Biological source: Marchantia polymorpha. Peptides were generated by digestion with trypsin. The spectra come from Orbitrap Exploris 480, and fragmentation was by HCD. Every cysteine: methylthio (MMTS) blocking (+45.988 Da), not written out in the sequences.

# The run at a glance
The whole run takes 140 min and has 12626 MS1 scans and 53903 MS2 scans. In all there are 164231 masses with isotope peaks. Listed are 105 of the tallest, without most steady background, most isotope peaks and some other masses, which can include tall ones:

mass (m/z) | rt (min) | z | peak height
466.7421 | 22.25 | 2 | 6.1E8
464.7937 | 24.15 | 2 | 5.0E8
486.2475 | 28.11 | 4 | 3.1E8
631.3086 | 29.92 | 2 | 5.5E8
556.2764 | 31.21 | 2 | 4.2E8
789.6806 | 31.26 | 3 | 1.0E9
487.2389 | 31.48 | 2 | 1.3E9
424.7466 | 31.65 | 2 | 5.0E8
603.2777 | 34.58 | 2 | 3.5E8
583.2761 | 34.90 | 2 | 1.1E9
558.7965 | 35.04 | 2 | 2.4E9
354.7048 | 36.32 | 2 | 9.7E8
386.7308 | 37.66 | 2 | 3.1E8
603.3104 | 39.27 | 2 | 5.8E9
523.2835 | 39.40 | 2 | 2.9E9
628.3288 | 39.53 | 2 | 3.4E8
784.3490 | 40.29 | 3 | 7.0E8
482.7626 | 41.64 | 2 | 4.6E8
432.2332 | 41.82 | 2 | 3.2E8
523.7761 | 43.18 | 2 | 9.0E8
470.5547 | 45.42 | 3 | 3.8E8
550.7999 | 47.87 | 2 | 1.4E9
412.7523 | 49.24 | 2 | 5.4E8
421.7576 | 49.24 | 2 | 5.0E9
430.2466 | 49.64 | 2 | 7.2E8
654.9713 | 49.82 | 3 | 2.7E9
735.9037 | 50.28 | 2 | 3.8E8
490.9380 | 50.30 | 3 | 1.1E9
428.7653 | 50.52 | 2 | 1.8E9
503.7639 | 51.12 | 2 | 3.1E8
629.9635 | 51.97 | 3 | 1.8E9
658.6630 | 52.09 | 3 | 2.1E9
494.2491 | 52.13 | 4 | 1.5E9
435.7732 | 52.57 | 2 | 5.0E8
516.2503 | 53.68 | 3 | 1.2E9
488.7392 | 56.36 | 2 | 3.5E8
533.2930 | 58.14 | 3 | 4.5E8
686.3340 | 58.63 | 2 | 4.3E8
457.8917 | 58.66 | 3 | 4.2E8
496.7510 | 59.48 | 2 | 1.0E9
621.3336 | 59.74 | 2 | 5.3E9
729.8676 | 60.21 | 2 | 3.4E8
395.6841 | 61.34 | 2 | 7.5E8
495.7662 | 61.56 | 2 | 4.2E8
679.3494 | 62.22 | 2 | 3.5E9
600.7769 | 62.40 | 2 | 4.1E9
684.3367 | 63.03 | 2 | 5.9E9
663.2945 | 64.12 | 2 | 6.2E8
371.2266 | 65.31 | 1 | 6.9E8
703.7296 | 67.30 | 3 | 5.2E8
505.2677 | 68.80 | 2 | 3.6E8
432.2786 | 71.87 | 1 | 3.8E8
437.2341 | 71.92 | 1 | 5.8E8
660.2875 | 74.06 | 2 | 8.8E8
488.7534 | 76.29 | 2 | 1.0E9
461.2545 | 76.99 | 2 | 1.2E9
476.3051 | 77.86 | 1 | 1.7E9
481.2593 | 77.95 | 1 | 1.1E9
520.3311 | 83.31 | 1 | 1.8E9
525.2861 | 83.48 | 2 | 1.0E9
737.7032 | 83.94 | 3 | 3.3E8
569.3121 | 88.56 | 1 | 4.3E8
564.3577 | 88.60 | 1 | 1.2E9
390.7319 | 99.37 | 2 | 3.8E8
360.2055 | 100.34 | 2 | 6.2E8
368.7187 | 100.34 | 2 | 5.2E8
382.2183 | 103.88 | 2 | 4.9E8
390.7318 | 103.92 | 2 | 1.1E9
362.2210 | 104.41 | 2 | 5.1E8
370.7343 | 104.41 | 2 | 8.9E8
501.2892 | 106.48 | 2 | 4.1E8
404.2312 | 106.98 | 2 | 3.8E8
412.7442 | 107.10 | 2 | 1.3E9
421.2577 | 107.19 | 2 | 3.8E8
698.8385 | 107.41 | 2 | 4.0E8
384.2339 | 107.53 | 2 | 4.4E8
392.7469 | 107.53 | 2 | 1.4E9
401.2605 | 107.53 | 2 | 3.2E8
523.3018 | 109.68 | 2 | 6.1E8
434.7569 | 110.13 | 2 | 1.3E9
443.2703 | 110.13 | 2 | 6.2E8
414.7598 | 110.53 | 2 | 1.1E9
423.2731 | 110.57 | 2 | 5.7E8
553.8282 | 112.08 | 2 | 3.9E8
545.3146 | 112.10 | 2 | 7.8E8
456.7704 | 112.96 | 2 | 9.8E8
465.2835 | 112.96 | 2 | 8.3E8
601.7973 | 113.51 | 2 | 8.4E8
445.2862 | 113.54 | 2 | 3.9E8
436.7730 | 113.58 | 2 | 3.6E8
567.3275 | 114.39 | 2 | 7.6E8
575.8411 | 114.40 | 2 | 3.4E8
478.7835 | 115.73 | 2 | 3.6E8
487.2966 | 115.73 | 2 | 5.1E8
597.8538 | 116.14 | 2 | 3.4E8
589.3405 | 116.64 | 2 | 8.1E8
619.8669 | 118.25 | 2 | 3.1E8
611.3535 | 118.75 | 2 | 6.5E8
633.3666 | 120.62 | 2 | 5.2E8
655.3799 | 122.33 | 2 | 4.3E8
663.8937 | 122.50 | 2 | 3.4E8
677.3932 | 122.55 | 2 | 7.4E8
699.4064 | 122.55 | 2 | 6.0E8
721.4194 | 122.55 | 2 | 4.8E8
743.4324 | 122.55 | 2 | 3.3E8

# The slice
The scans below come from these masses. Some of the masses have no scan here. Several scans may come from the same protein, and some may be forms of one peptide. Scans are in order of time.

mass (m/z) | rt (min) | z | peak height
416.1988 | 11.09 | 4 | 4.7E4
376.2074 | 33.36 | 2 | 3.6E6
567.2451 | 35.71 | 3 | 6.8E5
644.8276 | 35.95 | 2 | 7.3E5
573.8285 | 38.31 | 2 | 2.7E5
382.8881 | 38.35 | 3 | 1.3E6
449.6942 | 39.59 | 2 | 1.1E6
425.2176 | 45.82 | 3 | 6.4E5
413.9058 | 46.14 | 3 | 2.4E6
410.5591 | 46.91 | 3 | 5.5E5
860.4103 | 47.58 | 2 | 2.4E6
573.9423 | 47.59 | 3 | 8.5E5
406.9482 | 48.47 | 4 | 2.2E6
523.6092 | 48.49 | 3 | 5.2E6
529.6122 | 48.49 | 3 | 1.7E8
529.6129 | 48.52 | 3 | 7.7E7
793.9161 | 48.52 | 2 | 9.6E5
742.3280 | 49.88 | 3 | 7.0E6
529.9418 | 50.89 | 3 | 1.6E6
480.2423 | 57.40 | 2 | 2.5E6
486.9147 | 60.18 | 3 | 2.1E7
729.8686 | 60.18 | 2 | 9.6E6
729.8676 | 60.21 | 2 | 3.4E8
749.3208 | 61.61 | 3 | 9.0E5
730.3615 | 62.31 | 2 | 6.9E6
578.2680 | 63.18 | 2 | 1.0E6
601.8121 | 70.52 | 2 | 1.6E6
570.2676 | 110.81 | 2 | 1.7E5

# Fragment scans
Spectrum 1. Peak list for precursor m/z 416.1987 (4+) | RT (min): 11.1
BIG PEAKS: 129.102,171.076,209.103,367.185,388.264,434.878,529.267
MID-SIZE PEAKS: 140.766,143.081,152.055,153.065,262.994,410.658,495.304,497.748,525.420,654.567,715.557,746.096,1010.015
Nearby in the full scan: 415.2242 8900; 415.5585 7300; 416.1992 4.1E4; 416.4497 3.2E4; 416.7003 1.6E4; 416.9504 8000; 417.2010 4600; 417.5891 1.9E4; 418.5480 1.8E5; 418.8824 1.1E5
Interpreted peaks: none
Putative IDs: unassigned

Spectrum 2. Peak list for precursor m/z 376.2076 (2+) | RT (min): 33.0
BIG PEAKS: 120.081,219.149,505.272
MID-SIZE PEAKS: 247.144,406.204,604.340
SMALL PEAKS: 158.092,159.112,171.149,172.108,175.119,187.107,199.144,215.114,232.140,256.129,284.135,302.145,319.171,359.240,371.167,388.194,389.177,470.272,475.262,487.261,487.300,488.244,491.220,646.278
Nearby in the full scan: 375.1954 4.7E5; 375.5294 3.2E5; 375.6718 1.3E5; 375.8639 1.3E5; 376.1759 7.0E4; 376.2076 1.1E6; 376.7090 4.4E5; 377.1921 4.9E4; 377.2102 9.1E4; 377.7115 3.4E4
Interpreted peaks: 120.081 -> immonium F | 158.092 -> y1-17 | 159.112 -> int. VS-28 | 171.149 -> int. VV-28 | 175.119 -> y1 | 187.107 -> int. VS | 199.144 -> int. VV | 215.114 -> y2-17 | 219.149 -> a2 | 232.140 -> y2 | 247.144 -> b2 | 302.145 -> y3-17 | 319.171 -> y3 | 388.194 -> y4-18 | 389.177 -> y4-17 | 406.204 -> y4 | 487.261 -> y5-18 | 488.244 -> y5-17 | 505.272 -> y5 | 604.340 -> y6
Putative IDs:
1. FVVSSGR	high

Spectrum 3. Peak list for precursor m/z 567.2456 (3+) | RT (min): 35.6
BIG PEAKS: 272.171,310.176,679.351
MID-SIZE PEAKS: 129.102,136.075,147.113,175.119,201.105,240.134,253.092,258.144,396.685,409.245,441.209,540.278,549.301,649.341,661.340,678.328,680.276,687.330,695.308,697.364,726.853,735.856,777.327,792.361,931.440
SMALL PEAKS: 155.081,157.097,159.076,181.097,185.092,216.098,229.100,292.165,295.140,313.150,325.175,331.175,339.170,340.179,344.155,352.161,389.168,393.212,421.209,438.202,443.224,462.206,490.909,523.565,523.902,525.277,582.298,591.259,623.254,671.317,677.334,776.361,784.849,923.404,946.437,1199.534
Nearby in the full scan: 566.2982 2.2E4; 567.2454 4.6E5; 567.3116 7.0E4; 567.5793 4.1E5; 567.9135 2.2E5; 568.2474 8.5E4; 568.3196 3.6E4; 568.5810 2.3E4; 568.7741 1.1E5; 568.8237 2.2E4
Interpreted peaks: 175.119 -> y1 | 201.105 -> a2 | 229.100 -> b2 | 272.171 -> y2 | 295.140 -> int. PSQ-18 | 313.150 -> int. PSQ | 340.179 -> y7-98(2+) | 344.155 -> int. SQQ | 352.161 -> int. VHD | 389.168 -> y7(2+) | 441.209 -> int. PSQQ | 443.224 -> int. SQQV | 462.206 -> b8(2+) | 523.565 -> y14(3+) | 523.902 -> y14(3+) iso1 | 525.277 -> y5-98 | 540.278 -> int. PSQQV | 582.298 -> y6-98 | 623.254 -> y5 | 671.317 -> b6 | 677.334 -> int. PSQQVH | 679.351 -> y7-98 | 680.276 -> y6 | 687.330 -> y13-98(2+) | 735.856 -> y14-98(2+) | 777.327 -> y7 | 784.849 -> y14(2+) | 923.404 -> b8 | 931.440 -> y9-98
Putative IDs:
1. MPSQQVHDPGPSS[Phospho]PR	fairly high
2. MPSQQVHDPGPS[Phospho]SPR	very low
These differ only in where the modification sits.

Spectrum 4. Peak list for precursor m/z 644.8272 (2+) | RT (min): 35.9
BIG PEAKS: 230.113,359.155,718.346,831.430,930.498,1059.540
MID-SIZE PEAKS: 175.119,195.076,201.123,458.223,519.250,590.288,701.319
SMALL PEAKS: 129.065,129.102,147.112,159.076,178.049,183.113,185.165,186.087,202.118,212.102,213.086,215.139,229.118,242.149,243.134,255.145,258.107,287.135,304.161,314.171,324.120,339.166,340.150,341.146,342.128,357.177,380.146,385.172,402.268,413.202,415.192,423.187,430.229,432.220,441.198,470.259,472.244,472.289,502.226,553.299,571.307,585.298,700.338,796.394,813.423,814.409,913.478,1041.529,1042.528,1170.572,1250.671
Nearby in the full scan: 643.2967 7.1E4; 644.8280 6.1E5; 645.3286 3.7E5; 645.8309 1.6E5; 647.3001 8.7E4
Interpreted peaks: 159.076 -> int. AS | 175.119 -> y1 | 201.123 -> int. EV-28 | 202.118 -> a2 | 212.102 -> b2-18 | 213.086 -> b2-17 | 229.118 -> int. EV | 230.113 -> b2 | 242.149 -> int. LQ | 258.107 -> int. QE | 287.135 -> y2-17 | 304.161 -> y2 | 339.166 -> int. QEV-18 | 341.146 -> b3-18 | 342.128 -> b3-17 | 357.177 -> int. QEV | 359.155 -> b3 | 415.192 -> y3-17 | 430.229 -> a4 | 432.220 -> y3 | 441.198 -> b4-17 | 458.223 -> b4 | 470.259 -> int. QEVL | 502.226 -> y4-17 | 519.250 -> y4 | 553.299 -> b5-18 | 571.307 -> b5 | 585.298 -> y10-18(2+) | 590.288 -> y5 | 700.338 -> y6-18 | 701.319 -> y6-17 | 718.346 -> y6 | 813.423 -> y7-18 | 814.409 -> y7-17 | 831.430 -> y7 | 913.478 -> y8-17 | 930.498 -> y8 | 1041.529 -> y9-18 | 1042.528 -> y9-18 iso1 | 1059.540 -> y9 | 1170.572 -> y10-17
Putative IDs:
1. TQEVLQASQER	high

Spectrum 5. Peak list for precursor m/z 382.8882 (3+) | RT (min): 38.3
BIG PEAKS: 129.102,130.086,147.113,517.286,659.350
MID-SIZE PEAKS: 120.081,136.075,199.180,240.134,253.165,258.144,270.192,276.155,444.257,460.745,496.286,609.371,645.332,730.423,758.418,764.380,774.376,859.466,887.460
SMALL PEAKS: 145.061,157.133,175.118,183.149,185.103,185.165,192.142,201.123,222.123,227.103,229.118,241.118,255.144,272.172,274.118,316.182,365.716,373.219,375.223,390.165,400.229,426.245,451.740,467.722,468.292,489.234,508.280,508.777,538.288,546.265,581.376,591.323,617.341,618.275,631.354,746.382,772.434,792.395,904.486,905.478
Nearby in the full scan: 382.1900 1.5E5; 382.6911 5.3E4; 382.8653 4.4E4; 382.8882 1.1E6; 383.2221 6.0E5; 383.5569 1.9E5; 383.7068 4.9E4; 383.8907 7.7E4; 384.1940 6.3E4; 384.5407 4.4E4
Interpreted peaks: 129.102 -> y1-18 | 130.086 -> y1-17 | 136.075 -> immonium Y | 147.113 -> y1 | 192.142 -> b3(2+) | 199.180 -> a2 | 201.123 -> int. VE-28 | 227.103 -> int. PE | 229.118 -> int. VE | 258.144 -> y2-18 | 270.192 -> int. IR | 276.155 -> y2 | 375.223 -> y3 | 390.165 -> int. PEY | 451.740 -> y7-18(2+) | 460.745 -> y7(2+) | 489.234 -> int. PEYV | 496.286 -> int. IRPE | 508.280 -> y8-18(2+) | 508.777 -> y8-17(2+) | 517.286 -> y8(2+) | 538.288 -> y4 | 546.265 -> int. RPEY | 581.376 -> a5 | 609.371 -> b5 | 618.275 -> int. PEYVE | 764.380 -> y6 | 772.434 -> b6
Putative IDs:
1. IIRPEYVEK	high

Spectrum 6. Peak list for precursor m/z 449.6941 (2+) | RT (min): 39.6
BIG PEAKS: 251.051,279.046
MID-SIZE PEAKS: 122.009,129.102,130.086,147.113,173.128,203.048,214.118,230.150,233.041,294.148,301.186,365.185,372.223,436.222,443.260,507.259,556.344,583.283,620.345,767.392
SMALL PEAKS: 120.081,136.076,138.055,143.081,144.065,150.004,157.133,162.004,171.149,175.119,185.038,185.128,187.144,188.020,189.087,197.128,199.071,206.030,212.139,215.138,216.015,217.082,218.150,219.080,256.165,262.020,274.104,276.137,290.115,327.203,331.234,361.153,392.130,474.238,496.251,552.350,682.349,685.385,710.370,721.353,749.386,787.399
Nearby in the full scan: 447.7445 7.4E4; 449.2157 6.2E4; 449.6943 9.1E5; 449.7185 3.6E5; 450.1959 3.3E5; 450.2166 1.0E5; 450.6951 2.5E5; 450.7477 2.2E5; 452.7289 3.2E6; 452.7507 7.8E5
Interpreted peaks: 122.009 -> a1 | 129.102 -> y1-18 | 130.086 -> y1-17 | 143.081 -> int. AA | 147.113 -> y1 | 157.133 -> int. LA-28 | 185.128 -> int. LA | 214.118 -> int. AAA | 219.080 -> int. AM[Oxidation] | 230.150 -> y2-64 | 251.051 -> a2 | 256.165 -> int. LAA | 276.137 -> y2-18 | 279.046 -> b2 | 290.115 -> int. AAM[Oxidation] | 294.148 -> y2 | 301.186 -> y3-64 | 327.203 -> int. LAAA | 361.153 -> int. AAAM[Oxidation] | 365.185 -> y3 | 372.223 -> y4-64 | 392.130 -> b3 | 436.222 -> y4 | 443.260 -> y5-64 | 507.259 -> y5 | 556.344 -> y6-64 | 620.345 -> y6 | 685.385 -> y7-64 | 749.386 -> y7
Putative IDs:
1. CELAAAM[Oxidation]K	high

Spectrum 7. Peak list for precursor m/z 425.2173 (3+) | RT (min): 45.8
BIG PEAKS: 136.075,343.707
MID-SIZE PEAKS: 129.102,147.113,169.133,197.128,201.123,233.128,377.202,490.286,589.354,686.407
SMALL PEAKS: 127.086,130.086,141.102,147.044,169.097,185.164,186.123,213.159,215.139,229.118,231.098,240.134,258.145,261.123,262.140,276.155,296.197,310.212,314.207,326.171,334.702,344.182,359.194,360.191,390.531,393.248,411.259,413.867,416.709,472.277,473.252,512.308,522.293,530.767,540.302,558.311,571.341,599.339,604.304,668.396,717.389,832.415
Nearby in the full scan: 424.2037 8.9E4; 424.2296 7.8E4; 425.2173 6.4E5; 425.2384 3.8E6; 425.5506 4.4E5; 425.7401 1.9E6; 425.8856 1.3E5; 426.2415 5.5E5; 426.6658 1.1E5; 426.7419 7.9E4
Interpreted peaks: 129.102 -> y1-18 | 130.086 -> y1-17 | 147.113 -> y1 | 186.123 -> a2 | 258.145 -> y2-18 | 276.155 -> y2 | 359.194 -> y6(2+) | 416.709 -> y7(2+) | 473.252 -> y8(2+) | 530.767 -> y9(2+) | 604.304 -> y5 | 717.389 -> y6 | 832.415 -> y7
Putative IDs:
1. NVDIDLDRGEK	fairly high

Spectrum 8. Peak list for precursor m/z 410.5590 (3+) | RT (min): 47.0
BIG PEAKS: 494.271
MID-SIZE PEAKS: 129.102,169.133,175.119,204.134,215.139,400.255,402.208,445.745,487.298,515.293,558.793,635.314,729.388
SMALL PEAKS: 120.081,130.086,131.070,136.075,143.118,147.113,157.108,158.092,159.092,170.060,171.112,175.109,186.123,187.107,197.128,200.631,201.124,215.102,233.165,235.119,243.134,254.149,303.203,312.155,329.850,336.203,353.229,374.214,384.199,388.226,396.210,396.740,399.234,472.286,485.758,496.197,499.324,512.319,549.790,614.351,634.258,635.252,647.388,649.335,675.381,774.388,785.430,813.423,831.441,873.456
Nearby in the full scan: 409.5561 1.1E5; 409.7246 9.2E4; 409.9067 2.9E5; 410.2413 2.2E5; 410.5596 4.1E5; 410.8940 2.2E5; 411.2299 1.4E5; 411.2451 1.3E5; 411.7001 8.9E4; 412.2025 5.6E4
Interpreted peaks: 120.081 -> immonium F | 157.108 -> y1-18 | 158.092 -> y1-17 | 169.133 -> int. PV-28 | 175.119 -> y1 | 197.128 -> int. PV | 215.139 -> a2 | 243.134 -> b2 | 329.850 -> y8(3+) | 353.229 -> int. PVR | 396.210 -> y6(2+) | 445.745 -> y7(2+) | 485.758 -> y8-17(2+) | 494.271 -> y8(2+) | 549.790 -> y9-18(2+) | 558.793 -> y9(2+) | 635.314 -> y5 | 675.381 -> b6-17 | 774.388 -> y6-17 | 873.456 -> y7-17
Putative IDs:
1. IEPVRPSFER	high

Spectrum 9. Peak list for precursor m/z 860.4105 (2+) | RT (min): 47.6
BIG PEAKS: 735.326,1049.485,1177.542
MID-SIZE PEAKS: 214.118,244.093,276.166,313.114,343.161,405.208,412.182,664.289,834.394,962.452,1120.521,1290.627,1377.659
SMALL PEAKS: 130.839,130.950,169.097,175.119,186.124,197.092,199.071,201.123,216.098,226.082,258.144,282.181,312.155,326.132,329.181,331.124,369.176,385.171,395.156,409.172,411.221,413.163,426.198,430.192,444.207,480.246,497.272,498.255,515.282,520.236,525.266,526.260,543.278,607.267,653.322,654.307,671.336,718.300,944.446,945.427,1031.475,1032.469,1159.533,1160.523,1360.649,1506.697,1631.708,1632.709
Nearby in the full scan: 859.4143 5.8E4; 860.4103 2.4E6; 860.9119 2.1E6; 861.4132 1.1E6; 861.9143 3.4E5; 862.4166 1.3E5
Interpreted peaks: 175.119 -> y1 | 186.124 -> a2 | 197.092 -> b2-17 | 201.123 -> int. SL | 214.118 -> b2 | 216.098 -> int. SQ | 226.082 -> int. NE-18 | 244.093 -> int. NE | 258.144 -> int. SLG | 276.166 -> y2 | 313.114 -> int. NES-18 | 326.132 -> b3-17 | 329.181 -> int. SLGA | 331.124 -> int. NES | 343.161 -> b3 | 405.208 -> y3 | 412.182 -> b4-18 | 413.163 -> b4-17 | 430.192 -> b4 | 444.207 -> int. NESL | 515.282 -> a5 | 520.236 -> y4 | 525.266 -> b5-18 | 543.278 -> b5 | 607.267 -> y5 | 653.322 -> b7-18 | 654.307 -> b7-17 | 664.289 -> y6 | 671.336 -> b7 | 718.300 -> y7-17 | 735.326 -> y7 | 834.394 -> y8 | 944.446 -> y9-18 | 945.427 -> y9-17 | 962.452 -> y9 | 1031.475 -> y10-18 | 1049.485 -> y10 | 1120.521 -> y11 | 1159.533 -> y12-18 | 1160.523 -> y12-17 | 1177.542 -> y12 | 1290.627 -> y13 | 1377.659 -> y14 | 1506.697 -> y15
Putative IDs:
1. VNESLGASQVAGSDETR	high

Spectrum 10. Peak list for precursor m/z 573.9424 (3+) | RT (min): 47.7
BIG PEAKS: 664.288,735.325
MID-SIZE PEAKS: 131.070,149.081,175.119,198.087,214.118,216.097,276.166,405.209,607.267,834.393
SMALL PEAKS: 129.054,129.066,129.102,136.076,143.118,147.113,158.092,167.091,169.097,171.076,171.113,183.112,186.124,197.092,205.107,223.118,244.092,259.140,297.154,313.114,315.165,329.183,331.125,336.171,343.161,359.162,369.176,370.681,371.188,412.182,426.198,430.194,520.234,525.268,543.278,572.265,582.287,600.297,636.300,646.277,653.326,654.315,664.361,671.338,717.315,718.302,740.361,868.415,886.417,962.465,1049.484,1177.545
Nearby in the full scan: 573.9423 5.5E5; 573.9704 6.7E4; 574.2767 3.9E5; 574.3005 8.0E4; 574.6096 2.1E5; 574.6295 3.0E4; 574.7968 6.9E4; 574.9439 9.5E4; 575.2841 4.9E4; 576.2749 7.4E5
The same neutral mass as scan 9, in a different charge state and at about the same time. The peaks in common include that scan's y3, y4, y5, y6, y7, y8, y10 and y12.
Interpreted peaks: 129.066 -> int. GA | 143.118 -> int. LG-28 | 158.092 -> y1-17 | 171.113 -> int. LG | 175.119 -> y1 | 186.124 -> a2 | 197.092 -> b2-17 | 198.087 -> int. SQ-18 | 214.118 -> b2 | 216.097 -> int. SQ | 244.092 -> int. NE | 259.140 -> y2-17 | 276.166 -> y2 | 313.114 -> int. NES-18 | 315.165 -> a3 | 329.183 -> int. SLGA | 331.125 -> int. NES | 343.161 -> b3 | 359.162 -> y7-18(2+) | 405.209 -> y3 | 412.182 -> b4-18 | 430.194 -> b4 | 520.234 -> y4 | 525.268 -> b5-18 | 543.278 -> b5 | 582.287 -> b6-18 | 600.297 -> b6 | 607.267 -> y5 | 646.277 -> y6-18 | 653.326 -> b7-18 | 654.315 -> b7-17 | 664.288 -> y6 | 671.338 -> b7 | 717.315 -> y7-18 | 718.302 -> y7-17 | 735.325 -> y7 | 740.361 -> b8-18 | 834.393 -> y8 | 868.415 -> b9-18 | 886.417 -> b9 | 1049.484 -> y10 | 1177.545 -> y12
Putative IDs:
1. VNESLGASQVAGSDETR	high

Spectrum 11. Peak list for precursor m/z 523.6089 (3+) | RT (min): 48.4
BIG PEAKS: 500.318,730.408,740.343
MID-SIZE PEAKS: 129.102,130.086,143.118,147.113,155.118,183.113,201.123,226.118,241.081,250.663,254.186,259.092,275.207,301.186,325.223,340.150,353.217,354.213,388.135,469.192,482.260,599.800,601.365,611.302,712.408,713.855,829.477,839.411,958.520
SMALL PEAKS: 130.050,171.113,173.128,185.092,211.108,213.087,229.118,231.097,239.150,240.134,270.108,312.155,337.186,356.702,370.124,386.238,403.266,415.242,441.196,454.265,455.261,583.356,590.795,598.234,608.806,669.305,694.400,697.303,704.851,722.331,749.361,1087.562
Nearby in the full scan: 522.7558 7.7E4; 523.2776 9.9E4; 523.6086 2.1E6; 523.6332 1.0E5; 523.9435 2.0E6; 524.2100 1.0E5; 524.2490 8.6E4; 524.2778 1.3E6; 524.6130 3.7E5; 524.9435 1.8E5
Interpreted peaks: 129.102 -> y1-18 | 130.086 -> y1-17 | 143.118 -> a2 | 147.113 -> y1 | 171.113 -> b2 | 173.128 -> int. SI-28 | 183.113 -> int. SI-18 | 201.123 -> int. SI | 211.108 -> int. EV-18 | 213.087 -> int. E[Dehydrated]E-28 | 226.118 -> int. PQ | 229.118 -> int. EV | 231.097 -> int. ET | 240.134 -> b3-18 | 241.081 -> int. E[Dehydrated]E | 250.663 -> y4(2+) | 259.092 -> int. EE | 275.207 -> y2 | 301.186 -> y5(2+) | 312.155 -> int. SIE[Dehydrated] | 353.217 -> b4-18 | 354.213 -> int. PQK | 356.702 -> y6-18(2+) | 370.124 -> int. E[Dehydrated]EE | 386.238 -> y3-17 | 403.266 -> y3 | 415.242 -> y7(2+) | 441.196 -> int. SIE[Dehydrated]E | 454.265 -> a5 | 455.261 -> int. TPQK | 469.192 -> int. E[Dehydrated]EEV | 482.260 -> b5 | 500.318 -> y4 | 583.356 -> y5-18 | 590.795 -> y10-18(2+) | 599.800 -> y10(2+) | 601.365 -> y5 | 611.302 -> b6 | 722.331 -> b7-18 | 730.408 -> y6 | 740.343 -> b7 | 829.477 -> y7 | 839.411 -> b8 | 958.520 -> y8 | 1087.562 -> y9
Putative IDs:
1. AVSIE[Dehydrated]EEVETPQKK	low
2. AVS[Dehydrated]IEEEVETPQKK	very low
These differ only in where the modification sits.

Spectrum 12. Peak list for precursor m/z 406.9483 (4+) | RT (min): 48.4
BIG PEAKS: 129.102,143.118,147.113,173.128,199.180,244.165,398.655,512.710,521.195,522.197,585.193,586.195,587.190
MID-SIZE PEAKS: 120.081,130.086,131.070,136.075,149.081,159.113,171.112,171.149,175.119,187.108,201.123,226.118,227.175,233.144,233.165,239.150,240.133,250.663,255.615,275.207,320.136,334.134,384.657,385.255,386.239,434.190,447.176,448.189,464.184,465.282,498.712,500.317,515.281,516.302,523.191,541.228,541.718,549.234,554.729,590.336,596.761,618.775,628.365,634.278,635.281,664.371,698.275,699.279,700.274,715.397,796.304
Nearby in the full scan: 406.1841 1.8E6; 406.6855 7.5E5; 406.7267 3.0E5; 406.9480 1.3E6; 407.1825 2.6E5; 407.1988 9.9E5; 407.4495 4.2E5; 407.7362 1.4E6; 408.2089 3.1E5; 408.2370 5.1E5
Interpreted peaks: 129.102 -> y1-18 | 130.086 -> y1-17 | 143.118 -> a2 | 147.113 -> y1 | 171.112 -> b2 | 240.133 -> b3-18 | 250.663 -> y4(2+) | 275.207 -> y2 | 385.255 -> y3-18 | 386.239 -> y3-17 | 500.317 -> y4 | 618.775 -> y10-18(2+) | 796.304 -> b7
Putative IDs:
1. AVSIEEEVETPQKK + a calcium ion in place of two protons (+37.947 Da) (site open)	low

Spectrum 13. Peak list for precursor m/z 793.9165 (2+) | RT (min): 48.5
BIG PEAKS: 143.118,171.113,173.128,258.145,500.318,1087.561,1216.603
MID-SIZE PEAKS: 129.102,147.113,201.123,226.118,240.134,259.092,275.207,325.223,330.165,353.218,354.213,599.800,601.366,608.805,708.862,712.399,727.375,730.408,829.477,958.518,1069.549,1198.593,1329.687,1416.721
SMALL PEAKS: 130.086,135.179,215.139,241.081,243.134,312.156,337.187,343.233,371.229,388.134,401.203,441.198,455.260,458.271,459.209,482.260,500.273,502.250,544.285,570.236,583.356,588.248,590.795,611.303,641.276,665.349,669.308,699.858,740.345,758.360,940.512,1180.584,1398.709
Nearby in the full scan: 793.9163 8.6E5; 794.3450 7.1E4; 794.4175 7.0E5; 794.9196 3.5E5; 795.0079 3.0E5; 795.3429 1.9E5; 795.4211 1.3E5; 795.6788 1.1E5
Interpreted peaks: 129.102 -> y1-18 | 130.086 -> y1-17 | 143.118 -> a2 | 147.113 -> y1 | 171.113 -> b2 | 173.128 -> int. SI-28 | 201.123 -> int. SI | 215.139 -> int. IE-28 | 226.118 -> int. PQ | 240.134 -> b3-18 | 241.081 -> int. EE-18 | 243.134 -> int. IE | 258.145 -> b3 | 259.092 -> int. EE | 275.207 -> y2 | 312.156 -> int. SIE-18 | 330.165 -> int. SIE | 343.233 -> a4 | 353.218 -> b4-18 | 354.213 -> int. PQK | 371.229 -> b4 | 388.134 -> int. EEE | 455.260 -> int. TPQK | 459.209 -> int. SIEE | 482.260 -> b5-18 | 500.273 -> b5 | 500.318 -> y4 | 544.285 -> y9(2+) | 583.356 -> y5-18 | 599.800 -> y10-18(2+) | 601.366 -> y5 | 608.805 -> y10(2+) | 611.303 -> b6-18 | 665.349 -> y11(2+) | 699.858 -> y12-18(2+) | 708.862 -> y12(2+) | 712.399 -> y6-18 | 730.408 -> y6 | 740.345 -> b7-18 | 758.360 -> b7 | 829.477 -> y7 | 940.512 -> y8-18 | 958.518 -> y8 | 1069.549 -> y9-18 | 1087.561 -> y9 | 1198.593 -> y10-18 | 1216.603 -> y10 | 1329.687 -> y11 | 1398.709 -> y12-18 | 1416.721 -> y12
Putative IDs:
1. AVSIEEEVETPQKK	high

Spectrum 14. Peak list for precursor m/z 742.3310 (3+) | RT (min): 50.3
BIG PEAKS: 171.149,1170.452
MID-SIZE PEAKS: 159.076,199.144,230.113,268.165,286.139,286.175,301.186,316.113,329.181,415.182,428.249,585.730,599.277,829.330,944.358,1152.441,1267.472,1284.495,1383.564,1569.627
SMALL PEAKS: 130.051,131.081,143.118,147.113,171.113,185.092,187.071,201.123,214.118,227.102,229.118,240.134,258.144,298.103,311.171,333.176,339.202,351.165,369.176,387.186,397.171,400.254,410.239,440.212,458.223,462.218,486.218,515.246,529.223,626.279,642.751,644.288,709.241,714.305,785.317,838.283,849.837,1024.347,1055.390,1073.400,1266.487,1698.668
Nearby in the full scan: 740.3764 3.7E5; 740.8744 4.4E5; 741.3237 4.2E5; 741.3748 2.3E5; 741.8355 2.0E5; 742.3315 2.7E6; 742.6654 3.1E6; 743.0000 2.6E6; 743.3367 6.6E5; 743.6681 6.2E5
Interpreted peaks: 131.081 -> int. SA-28 | 143.118 -> int. AV-28 | 147.113 -> y1 | 159.076 -> int. SA | 171.113 -> int. AV | 171.149 -> a2 | 187.071 -> int. EG | 199.144 -> b2 | 201.123 -> int. VE-28 | 214.118 -> int. VN | 227.102 -> int. PE | 229.118 -> int. VE | 230.113 -> int. SAA | 258.144 -> y2-18 | 268.165 -> b3-18 | 286.139 -> int. VEG | 286.175 -> b3 | 298.103 -> int. EGE-18 | 311.171 -> int. VNP | 316.113 -> int. EGE | 329.181 -> int. VSAA | 333.176 -> y3 | 339.202 -> b4-18 | 400.254 -> a5 | 410.239 -> b5-18 | 415.182 -> int. VEGE | 428.249 -> b5 | 440.212 -> int. EVNP | 462.218 -> y4 | 585.730 -> y10(2+) | 599.277 -> y5 | 642.751 -> y11(2+) | 709.241 -> int. PEDDDH | 714.305 -> y6 | 785.317 -> y14(2+) | 829.330 -> y7 | 849.837 -> y15(2+) | 944.358 -> y8 | 1055.390 -> y9-18 | 1073.400 -> y9 | 1152.441 -> y10-18 | 1170.452 -> y10 | 1266.487 -> y11-18 | 1267.472 -> y11-17 | 1284.495 -> y11 | 1383.564 -> y12 | 1569.627 -> y14 | 1698.668 -> y15
Putative IDs:
1. VVSAAVEGEVNPEDDDHEGEK	high

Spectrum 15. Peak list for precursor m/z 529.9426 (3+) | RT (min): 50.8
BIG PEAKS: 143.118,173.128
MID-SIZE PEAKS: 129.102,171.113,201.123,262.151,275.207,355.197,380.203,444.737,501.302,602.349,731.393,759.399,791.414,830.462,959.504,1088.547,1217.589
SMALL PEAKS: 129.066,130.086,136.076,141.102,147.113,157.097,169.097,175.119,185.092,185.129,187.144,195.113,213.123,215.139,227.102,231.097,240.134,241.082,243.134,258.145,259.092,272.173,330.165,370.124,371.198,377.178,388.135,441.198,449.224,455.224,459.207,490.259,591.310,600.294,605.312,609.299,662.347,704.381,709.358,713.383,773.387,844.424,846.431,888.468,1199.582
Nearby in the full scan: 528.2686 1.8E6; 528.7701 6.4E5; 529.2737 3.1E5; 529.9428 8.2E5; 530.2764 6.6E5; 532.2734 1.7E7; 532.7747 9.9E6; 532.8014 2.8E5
Relative to scan 13, this peptide measures about 0.99 Da heavier. The peaks in common include scan 13's b2, b3, y1 and y2. Shifted by that mass: that scan's y4 to 501.302, y5 to 602.349, y6 to 731.393, y7 to 830.462, y8 to 959.504.
Interpreted peaks: 129.102 -> y1-18 | 130.086 -> y1-17 | 143.118 -> a2 | 147.113 -> y1 | 171.113 -> b2 | 173.128 -> int. SI-28 | 201.123 -> int. SI | 215.139 -> int. IE-28 | 227.102 -> int. PQ[Deamidated] | 231.097 -> int. ET | 240.134 -> b3-18 | 241.082 -> int. EE-18 | 243.134 -> int. IE | 258.145 -> b3 | 259.092 -> int. EE | 275.207 -> y2 | 330.165 -> int. SIE | 355.197 -> int. PQ[Deamidated]K | 370.124 -> int. EEE-18 | 388.135 -> int. EEE | 459.207 -> int. SIEE | 501.302 -> y4 | 600.294 -> y10-18(2+) | 602.349 -> y5 | 609.299 -> y10(2+) | 709.358 -> y12(2+) | 713.383 -> y6-18 | 731.393 -> y6 | 830.462 -> y7 | 959.504 -> y8 | 1088.547 -> y9 | 1199.582 -> y10-18 | 1217.589 -> y10
Putative IDs:
1. AVSIEEEVETPQ[Deamidated]KK	fairly high

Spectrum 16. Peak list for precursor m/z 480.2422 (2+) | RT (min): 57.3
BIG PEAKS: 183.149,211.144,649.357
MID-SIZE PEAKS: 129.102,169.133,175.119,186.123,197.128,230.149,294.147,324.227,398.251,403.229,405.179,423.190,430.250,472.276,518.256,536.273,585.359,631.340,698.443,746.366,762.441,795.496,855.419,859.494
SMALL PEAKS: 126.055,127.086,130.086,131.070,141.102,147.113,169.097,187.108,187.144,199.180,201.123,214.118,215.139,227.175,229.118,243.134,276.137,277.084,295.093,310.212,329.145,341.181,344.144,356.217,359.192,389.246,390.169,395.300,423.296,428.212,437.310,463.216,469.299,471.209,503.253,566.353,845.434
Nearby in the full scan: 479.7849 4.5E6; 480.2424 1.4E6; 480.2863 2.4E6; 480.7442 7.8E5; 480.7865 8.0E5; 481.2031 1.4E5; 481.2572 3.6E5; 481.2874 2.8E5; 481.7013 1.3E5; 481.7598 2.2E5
Interpreted peaks: 175.119 -> y1 | 186.123 -> a2 | 214.118 -> b2 | 329.145 -> b3 | 403.229 -> y3 | 518.256 -> y4 | 631.340 -> y5 | 746.366 -> y6 | 845.434 -> y7
Putative IDs:
1. NVDIDLDR	high
Probably mixed in: VPIIIEM[Oxidation]K (2+, m/z 479.79): 147.113 -> y1 | 197.128 -> b2 | 294.147 -> y2 | 310.212 -> b3 | 423.190 -> y3 | 423.296 -> b4 | 536.273 -> y4 | 649.357 -> y5 | 762.441 -> y6 | 859.494 -> y7

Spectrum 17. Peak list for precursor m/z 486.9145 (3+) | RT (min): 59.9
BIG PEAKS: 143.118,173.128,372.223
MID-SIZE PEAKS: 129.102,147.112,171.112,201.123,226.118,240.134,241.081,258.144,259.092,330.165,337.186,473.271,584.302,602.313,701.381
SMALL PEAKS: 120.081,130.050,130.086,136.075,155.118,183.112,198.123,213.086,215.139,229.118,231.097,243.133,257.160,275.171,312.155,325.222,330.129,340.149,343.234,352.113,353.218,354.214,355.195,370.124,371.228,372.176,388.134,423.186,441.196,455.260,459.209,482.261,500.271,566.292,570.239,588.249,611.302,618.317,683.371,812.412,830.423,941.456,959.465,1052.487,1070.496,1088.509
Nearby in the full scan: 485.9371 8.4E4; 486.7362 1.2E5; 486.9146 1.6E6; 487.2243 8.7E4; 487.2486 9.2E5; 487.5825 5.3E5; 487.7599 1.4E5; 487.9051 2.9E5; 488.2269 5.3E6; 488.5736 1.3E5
Compared with scan 13, the neutral mass is about 128.10 Da lighter. The peaks in common include that scan's b2, b3, b4, b5 and y1. Moved by the same mass: scan 13's y4 to 372.223 (y3 here), y5 to 473.271 (y4 here), y6 to 602.313 (y5 here), y7 to 701.381 (y6 here), y8 to 830.423 (y7 here).
Interpreted peaks: 129.102 -> y1-18 | 130.086 -> y1-17 | 143.118 -> a2 | 147.112 -> y1 | 171.112 -> b2 | 173.128 -> int. SI-28 | 183.112 -> int. SI-18 | 198.123 -> int. PQ-28 | 201.123 -> int. SI | 213.086 -> int. ET-18 | 215.139 -> int. IE-28 | 226.118 -> int. PQ | 229.118 -> int. EV | 231.097 -> int. ET | 240.134 -> b3-18 | 241.081 -> int. EE-18 | 243.133 -> int. IE | 257.160 -> y2-18 | 258.144 -> b3 | 259.092 -> int. EE | 275.171 -> y2 | 312.155 -> int. SIE-18 | 330.165 -> int. SIE | 343.234 -> a4 | 353.218 -> b4-18 | 354.214 -> y3-18 | 355.195 -> y3-17 | 370.124 -> int. EEE-18 | 371.228 -> b4 | 372.176 -> int. IEE | 372.223 -> y3 | 388.134 -> int. EEE | 455.260 -> y4-18 | 459.209 -> int. SIEE | 473.271 -> y4 | 482.261 -> b5-18 | 500.271 -> b5 | 584.302 -> y5-18 | 602.313 -> y5 | 611.302 -> b6-18 | 683.371 -> y6-18 | 701.381 -> y6 | 812.412 -> y7-18 | 830.423 -> y7 | 941.456 -> y8-18 | 959.465 -> y8 | 1070.496 -> y9-18 | 1088.509 -> y9
Putative IDs:
1. AVSIEEEVETPQK	high

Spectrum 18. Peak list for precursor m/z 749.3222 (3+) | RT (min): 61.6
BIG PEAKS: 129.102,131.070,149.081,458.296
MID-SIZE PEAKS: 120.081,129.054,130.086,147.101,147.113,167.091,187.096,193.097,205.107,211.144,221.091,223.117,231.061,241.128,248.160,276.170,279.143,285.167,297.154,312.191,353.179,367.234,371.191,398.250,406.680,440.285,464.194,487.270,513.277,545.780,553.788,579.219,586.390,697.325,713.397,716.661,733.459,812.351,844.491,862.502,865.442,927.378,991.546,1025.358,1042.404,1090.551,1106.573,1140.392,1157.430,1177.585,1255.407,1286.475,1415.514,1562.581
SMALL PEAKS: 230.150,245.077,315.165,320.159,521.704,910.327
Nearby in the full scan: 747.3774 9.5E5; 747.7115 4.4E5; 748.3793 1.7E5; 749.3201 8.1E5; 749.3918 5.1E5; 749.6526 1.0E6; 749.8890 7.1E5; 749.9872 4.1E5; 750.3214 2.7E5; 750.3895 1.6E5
Interpreted peaks: 120.081 -> immonium F | 129.102 -> y1-18 | 130.086 -> y1-17 | 147.113 -> y1 | 211.144 -> int. PL | 230.150 -> y2-18 | 231.061 -> int. DD | 245.077 -> int. DE | 248.160 -> y2 | 276.170 -> int. FK | 285.167 -> b2 | 312.191 -> int. PLT | 367.234 -> y6(2+) | 398.250 -> b3 | 406.680 -> b7-98(2+) | 440.285 -> y4-18 | 458.296 -> y4 | 464.194 -> b8-98(2+) | 487.270 -> y8-18(2+) | 513.277 -> b4 | 521.704 -> b9-98(2+) | 553.788 -> y9(2+) | 579.219 -> b10-98(2+) | 586.390 -> y5 | 697.325 -> b6-98 | 716.661 -> precursor-98(3+) | 733.459 -> y6 | 812.351 -> b7-98 | 844.491 -> y7-18 | 862.502 -> y7 | 910.327 -> b7 | 927.378 -> b8-98 | 991.546 -> y8 | 1025.358 -> b8 | 1042.404 -> b9-98 | 1106.573 -> y9 | 1140.392 -> b9 | 1157.430 -> b10-98 | 1255.407 -> b10 | 1286.475 -> b11-98 | 1415.514 -> b12-98 | 1562.581 -> b13-98
Putative IDs:
1. RQLDS[Phospho]DDDDDEEFKPLTK	high

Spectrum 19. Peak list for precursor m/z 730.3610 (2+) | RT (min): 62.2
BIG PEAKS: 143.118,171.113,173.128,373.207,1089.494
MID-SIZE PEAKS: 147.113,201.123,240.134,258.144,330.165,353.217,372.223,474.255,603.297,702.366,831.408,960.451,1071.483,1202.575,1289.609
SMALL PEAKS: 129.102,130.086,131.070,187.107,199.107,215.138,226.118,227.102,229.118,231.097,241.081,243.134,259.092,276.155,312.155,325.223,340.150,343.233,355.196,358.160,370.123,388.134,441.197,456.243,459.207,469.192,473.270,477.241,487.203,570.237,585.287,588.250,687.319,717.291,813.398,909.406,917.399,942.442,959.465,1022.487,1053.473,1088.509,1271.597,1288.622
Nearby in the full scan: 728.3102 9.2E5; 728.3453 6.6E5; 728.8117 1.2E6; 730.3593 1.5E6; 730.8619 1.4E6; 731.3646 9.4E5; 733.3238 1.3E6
Against scan 17, the neutral mass is about 0.99 Da heavier. Recurring here: that scan's b2, b3 and y1. Moved by the same mass: that scan's y2 to 276.155, y3 to 373.207, y4 to 474.255, y5 to 603.297, y6 to 702.366.
Interpreted peaks: 129.102 -> y1-18 | 130.086 -> y1-17 | 143.118 -> a2 | 147.113 -> y1 | 171.113 -> b2 | 173.128 -> int. SI-28 | 187.107 -> int. VS | 199.107 -> int. TP | 201.123 -> int. SI | 215.138 -> int. IE-28 | 227.102 -> int. PQ[Deamidated] | 229.118 -> int. EV | 231.097 -> int. ET | 240.134 -> b3-18 | 241.081 -> int. EE-18 | 243.134 -> int. IE | 258.144 -> b3 | 259.092 -> int. EE | 276.155 -> y2 | 312.155 -> int. SIE-18 | 330.165 -> int. SIE | 340.150 -> int. EEV-18 | 353.217 -> b4-18 | 355.196 -> y3-18 | 358.160 -> int. EEV | 370.123 -> int. EEE-18 | 373.207 -> y3 | 388.134 -> int. EEE | 456.243 -> y4-18 | 459.207 -> int. SIEE | 474.255 -> y4 | 487.203 -> int. EEEV | 585.287 -> y5-18 | 603.297 -> y5 | 702.366 -> y6 | 813.398 -> y7-18 | 831.408 -> y7 | 942.442 -> y8-18 | 960.451 -> y8 | 1071.483 -> y9-18 | 1089.494 -> y9 | 1202.575 -> y10 | 1271.597 -> y11-18 | 1289.609 -> y11
Putative IDs:
1. AVSIEEEVETPQ[Deamidated]K	high

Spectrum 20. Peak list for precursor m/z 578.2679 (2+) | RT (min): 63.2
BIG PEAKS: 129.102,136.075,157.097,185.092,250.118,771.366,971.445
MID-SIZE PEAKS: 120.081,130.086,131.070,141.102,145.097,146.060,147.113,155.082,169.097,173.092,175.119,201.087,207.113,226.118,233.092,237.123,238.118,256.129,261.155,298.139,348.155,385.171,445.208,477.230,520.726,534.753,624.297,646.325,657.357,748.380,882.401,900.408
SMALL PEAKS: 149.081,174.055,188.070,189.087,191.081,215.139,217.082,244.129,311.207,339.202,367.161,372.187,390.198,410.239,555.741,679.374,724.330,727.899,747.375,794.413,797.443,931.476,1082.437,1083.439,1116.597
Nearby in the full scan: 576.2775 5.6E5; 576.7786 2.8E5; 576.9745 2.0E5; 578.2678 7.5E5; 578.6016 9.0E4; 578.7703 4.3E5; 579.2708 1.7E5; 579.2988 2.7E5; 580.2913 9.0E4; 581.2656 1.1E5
Interpreted peaks: 120.081 -> immonium F | 129.102 -> y1-18 | 130.086 -> y1-17 | 141.102 -> int. PA-28 | 147.113 -> y1 | 157.097 -> a2 | 169.097 -> int. PA | 173.092 -> int. AE-28 | 185.092 -> b2 | 189.087 -> int. SE-28 | 201.087 -> int. AE | 217.082 -> int. SE | 238.118 -> b3-18 | 244.129 -> y2-17 | 256.129 -> b3 | 261.155 -> y2 | 298.139 -> int. PAE | 348.155 -> int. AEF | 367.161 -> b4-18 | 372.187 -> y3-18 | 385.171 -> b4 | 390.198 -> y3 | 445.208 -> int. PAEF | 477.230 -> y4 | 534.753 -> y9(2+) | 624.297 -> y5 | 771.366 -> y6 | 882.401 -> y7-18 | 900.408 -> y7 | 971.445 -> y8
Putative IDs:
1. SPAEFFSENK	high

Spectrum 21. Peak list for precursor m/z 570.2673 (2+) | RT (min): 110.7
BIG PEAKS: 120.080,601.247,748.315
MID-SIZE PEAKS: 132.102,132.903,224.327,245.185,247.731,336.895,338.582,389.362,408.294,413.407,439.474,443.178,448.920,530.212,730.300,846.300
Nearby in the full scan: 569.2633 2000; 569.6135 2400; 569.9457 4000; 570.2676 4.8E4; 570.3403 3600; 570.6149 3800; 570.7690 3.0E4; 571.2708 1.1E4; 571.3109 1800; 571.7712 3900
Interpreted peaks: 120.080 -> immonium F | 132.102 -> y1 | 245.185 -> y2 | 443.178 -> int. PTED | 530.212 -> b5 | 601.247 -> b6 | 730.300 -> b7-18 | 748.315 -> b7
Putative IDs:
1. SPTEDAFM[Oxidation]IL	high

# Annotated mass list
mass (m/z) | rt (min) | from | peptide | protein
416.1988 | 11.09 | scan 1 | unassigned | -
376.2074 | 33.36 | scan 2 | FVVSSGR | DNA-binding protein BIN4 (A0AAF6BHG7)
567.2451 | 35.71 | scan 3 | MPSQQVHDPGPSS[Phospho]PR (site uncertain) | Uncharacterized protein (A0A176VFG5)
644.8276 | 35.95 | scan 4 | TQEVLQASQER | TOG domain-containing protein (A0AAF6B522)
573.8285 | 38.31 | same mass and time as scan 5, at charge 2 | IIRPEYVEK | TOG domain-containing protein (A0AAF6B522)
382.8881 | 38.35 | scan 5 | IIRPEYVEK | TOG domain-containing protein (A0AAF6B522)
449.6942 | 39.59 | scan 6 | CELAAAM[Oxidation]K | LYZ of Gallus gallus, a contaminant
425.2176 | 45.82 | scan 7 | NVDIDLDRGEK | Uncharacterized protein (A0A176VFG5)
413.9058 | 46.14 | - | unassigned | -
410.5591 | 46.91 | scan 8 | IEPVRPSFER | TOG domain-containing protein (A0AAF6B522)
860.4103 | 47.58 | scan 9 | VNESLGASQVAGSDETR | Uncharacterized protein (A0A176VFG5)
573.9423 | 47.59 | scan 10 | VNESLGASQVAGSDETR | Uncharacterized protein (A0A176VFG5)
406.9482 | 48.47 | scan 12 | AVSIEEEVETPQKK + a calcium ion in place of two protons (+37.947 Da) (site open) (only a guess) | Nucleolar protein 56 (A0A176VUP9), if the peptide is right
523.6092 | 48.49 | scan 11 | AVSIE[Dehydrated]EEVETPQKK (site uncertain) | Nucleolar protein 56 (A0A176VUP9)
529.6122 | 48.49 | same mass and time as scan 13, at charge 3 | AVSIEEEVETPQKK | Nucleolar protein 56 (A0A176VUP9)
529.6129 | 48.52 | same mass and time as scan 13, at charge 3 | AVSIEEEVETPQKK | Nucleolar protein 56 (A0A176VUP9)
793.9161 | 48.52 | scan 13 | AVSIEEEVETPQKK | Nucleolar protein 56 (A0A176VUP9)
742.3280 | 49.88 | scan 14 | VVSAAVEGEVNPEDDDHEGEK | DNA-binding protein BIN4 (A0AAF6BHG7)
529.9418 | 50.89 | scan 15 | AVSIEEEVETPQ[Deamidated]KK | Nucleolar protein 56 (A0A176VUP9)
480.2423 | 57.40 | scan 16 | NVDIDLDR | Uncharacterized protein (A0A176VFG5)
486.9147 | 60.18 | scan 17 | AVSIEEEVETPQK | Nucleolar protein 56 (A0A176VUP9)
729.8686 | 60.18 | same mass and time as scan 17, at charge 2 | AVSIEEEVETPQK | Nucleolar protein 56 (A0A176VUP9)
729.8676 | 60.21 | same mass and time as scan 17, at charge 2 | AVSIEEEVETPQK | Nucleolar protein 56 (A0A176VUP9)
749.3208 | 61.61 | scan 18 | RQLDS[Phospho]DDDDDEEFKPLTK | DNA-binding protein BIN4 (A0AAF6BHG7)
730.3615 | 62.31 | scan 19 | AVSIEEEVETPQ[Deamidated]K | Nucleolar protein 56 (A0A176VUP9)
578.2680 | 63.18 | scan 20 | SPAEFFSENK | TOP6B
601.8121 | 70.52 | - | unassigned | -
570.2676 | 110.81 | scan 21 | SPTEDAFM[Oxidation]IL | DNA-binding protein BIN4 (A0AAF6BHG7)

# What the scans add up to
- Scans 2, 14, 18 and 21: 4 peptides of DNA-binding protein BIN4 (Mp_5g12000, A0AAF6BHG7). These scans cover residues 15-24, 98-118, 131-148 and 327-333 of its 486 residues.
- Scans 3, 7, 9, 10 and 16: 4 peptides of Uncharacterized protein (AXG93_1847s1050, A0A176VFG5). These scans cover residues 55-80 and 99-115 of its 433 residues.
- Scans 4, 5 and 8: 3 peptides of TOG domain-containing protein (Mp_4g01070, A0AAF6B522). These scans cover residues 218-227, 607-617 and 795-803 of its 1564 residues.
- Scans 11, 13, 15, 17 and 19: 2 peptides of Nucleolar protein 56 (AXG93_2415s1090, A0A176VUP9). These scans cover residues 595-608 of its 618 residues. Scan 12 may belong here too.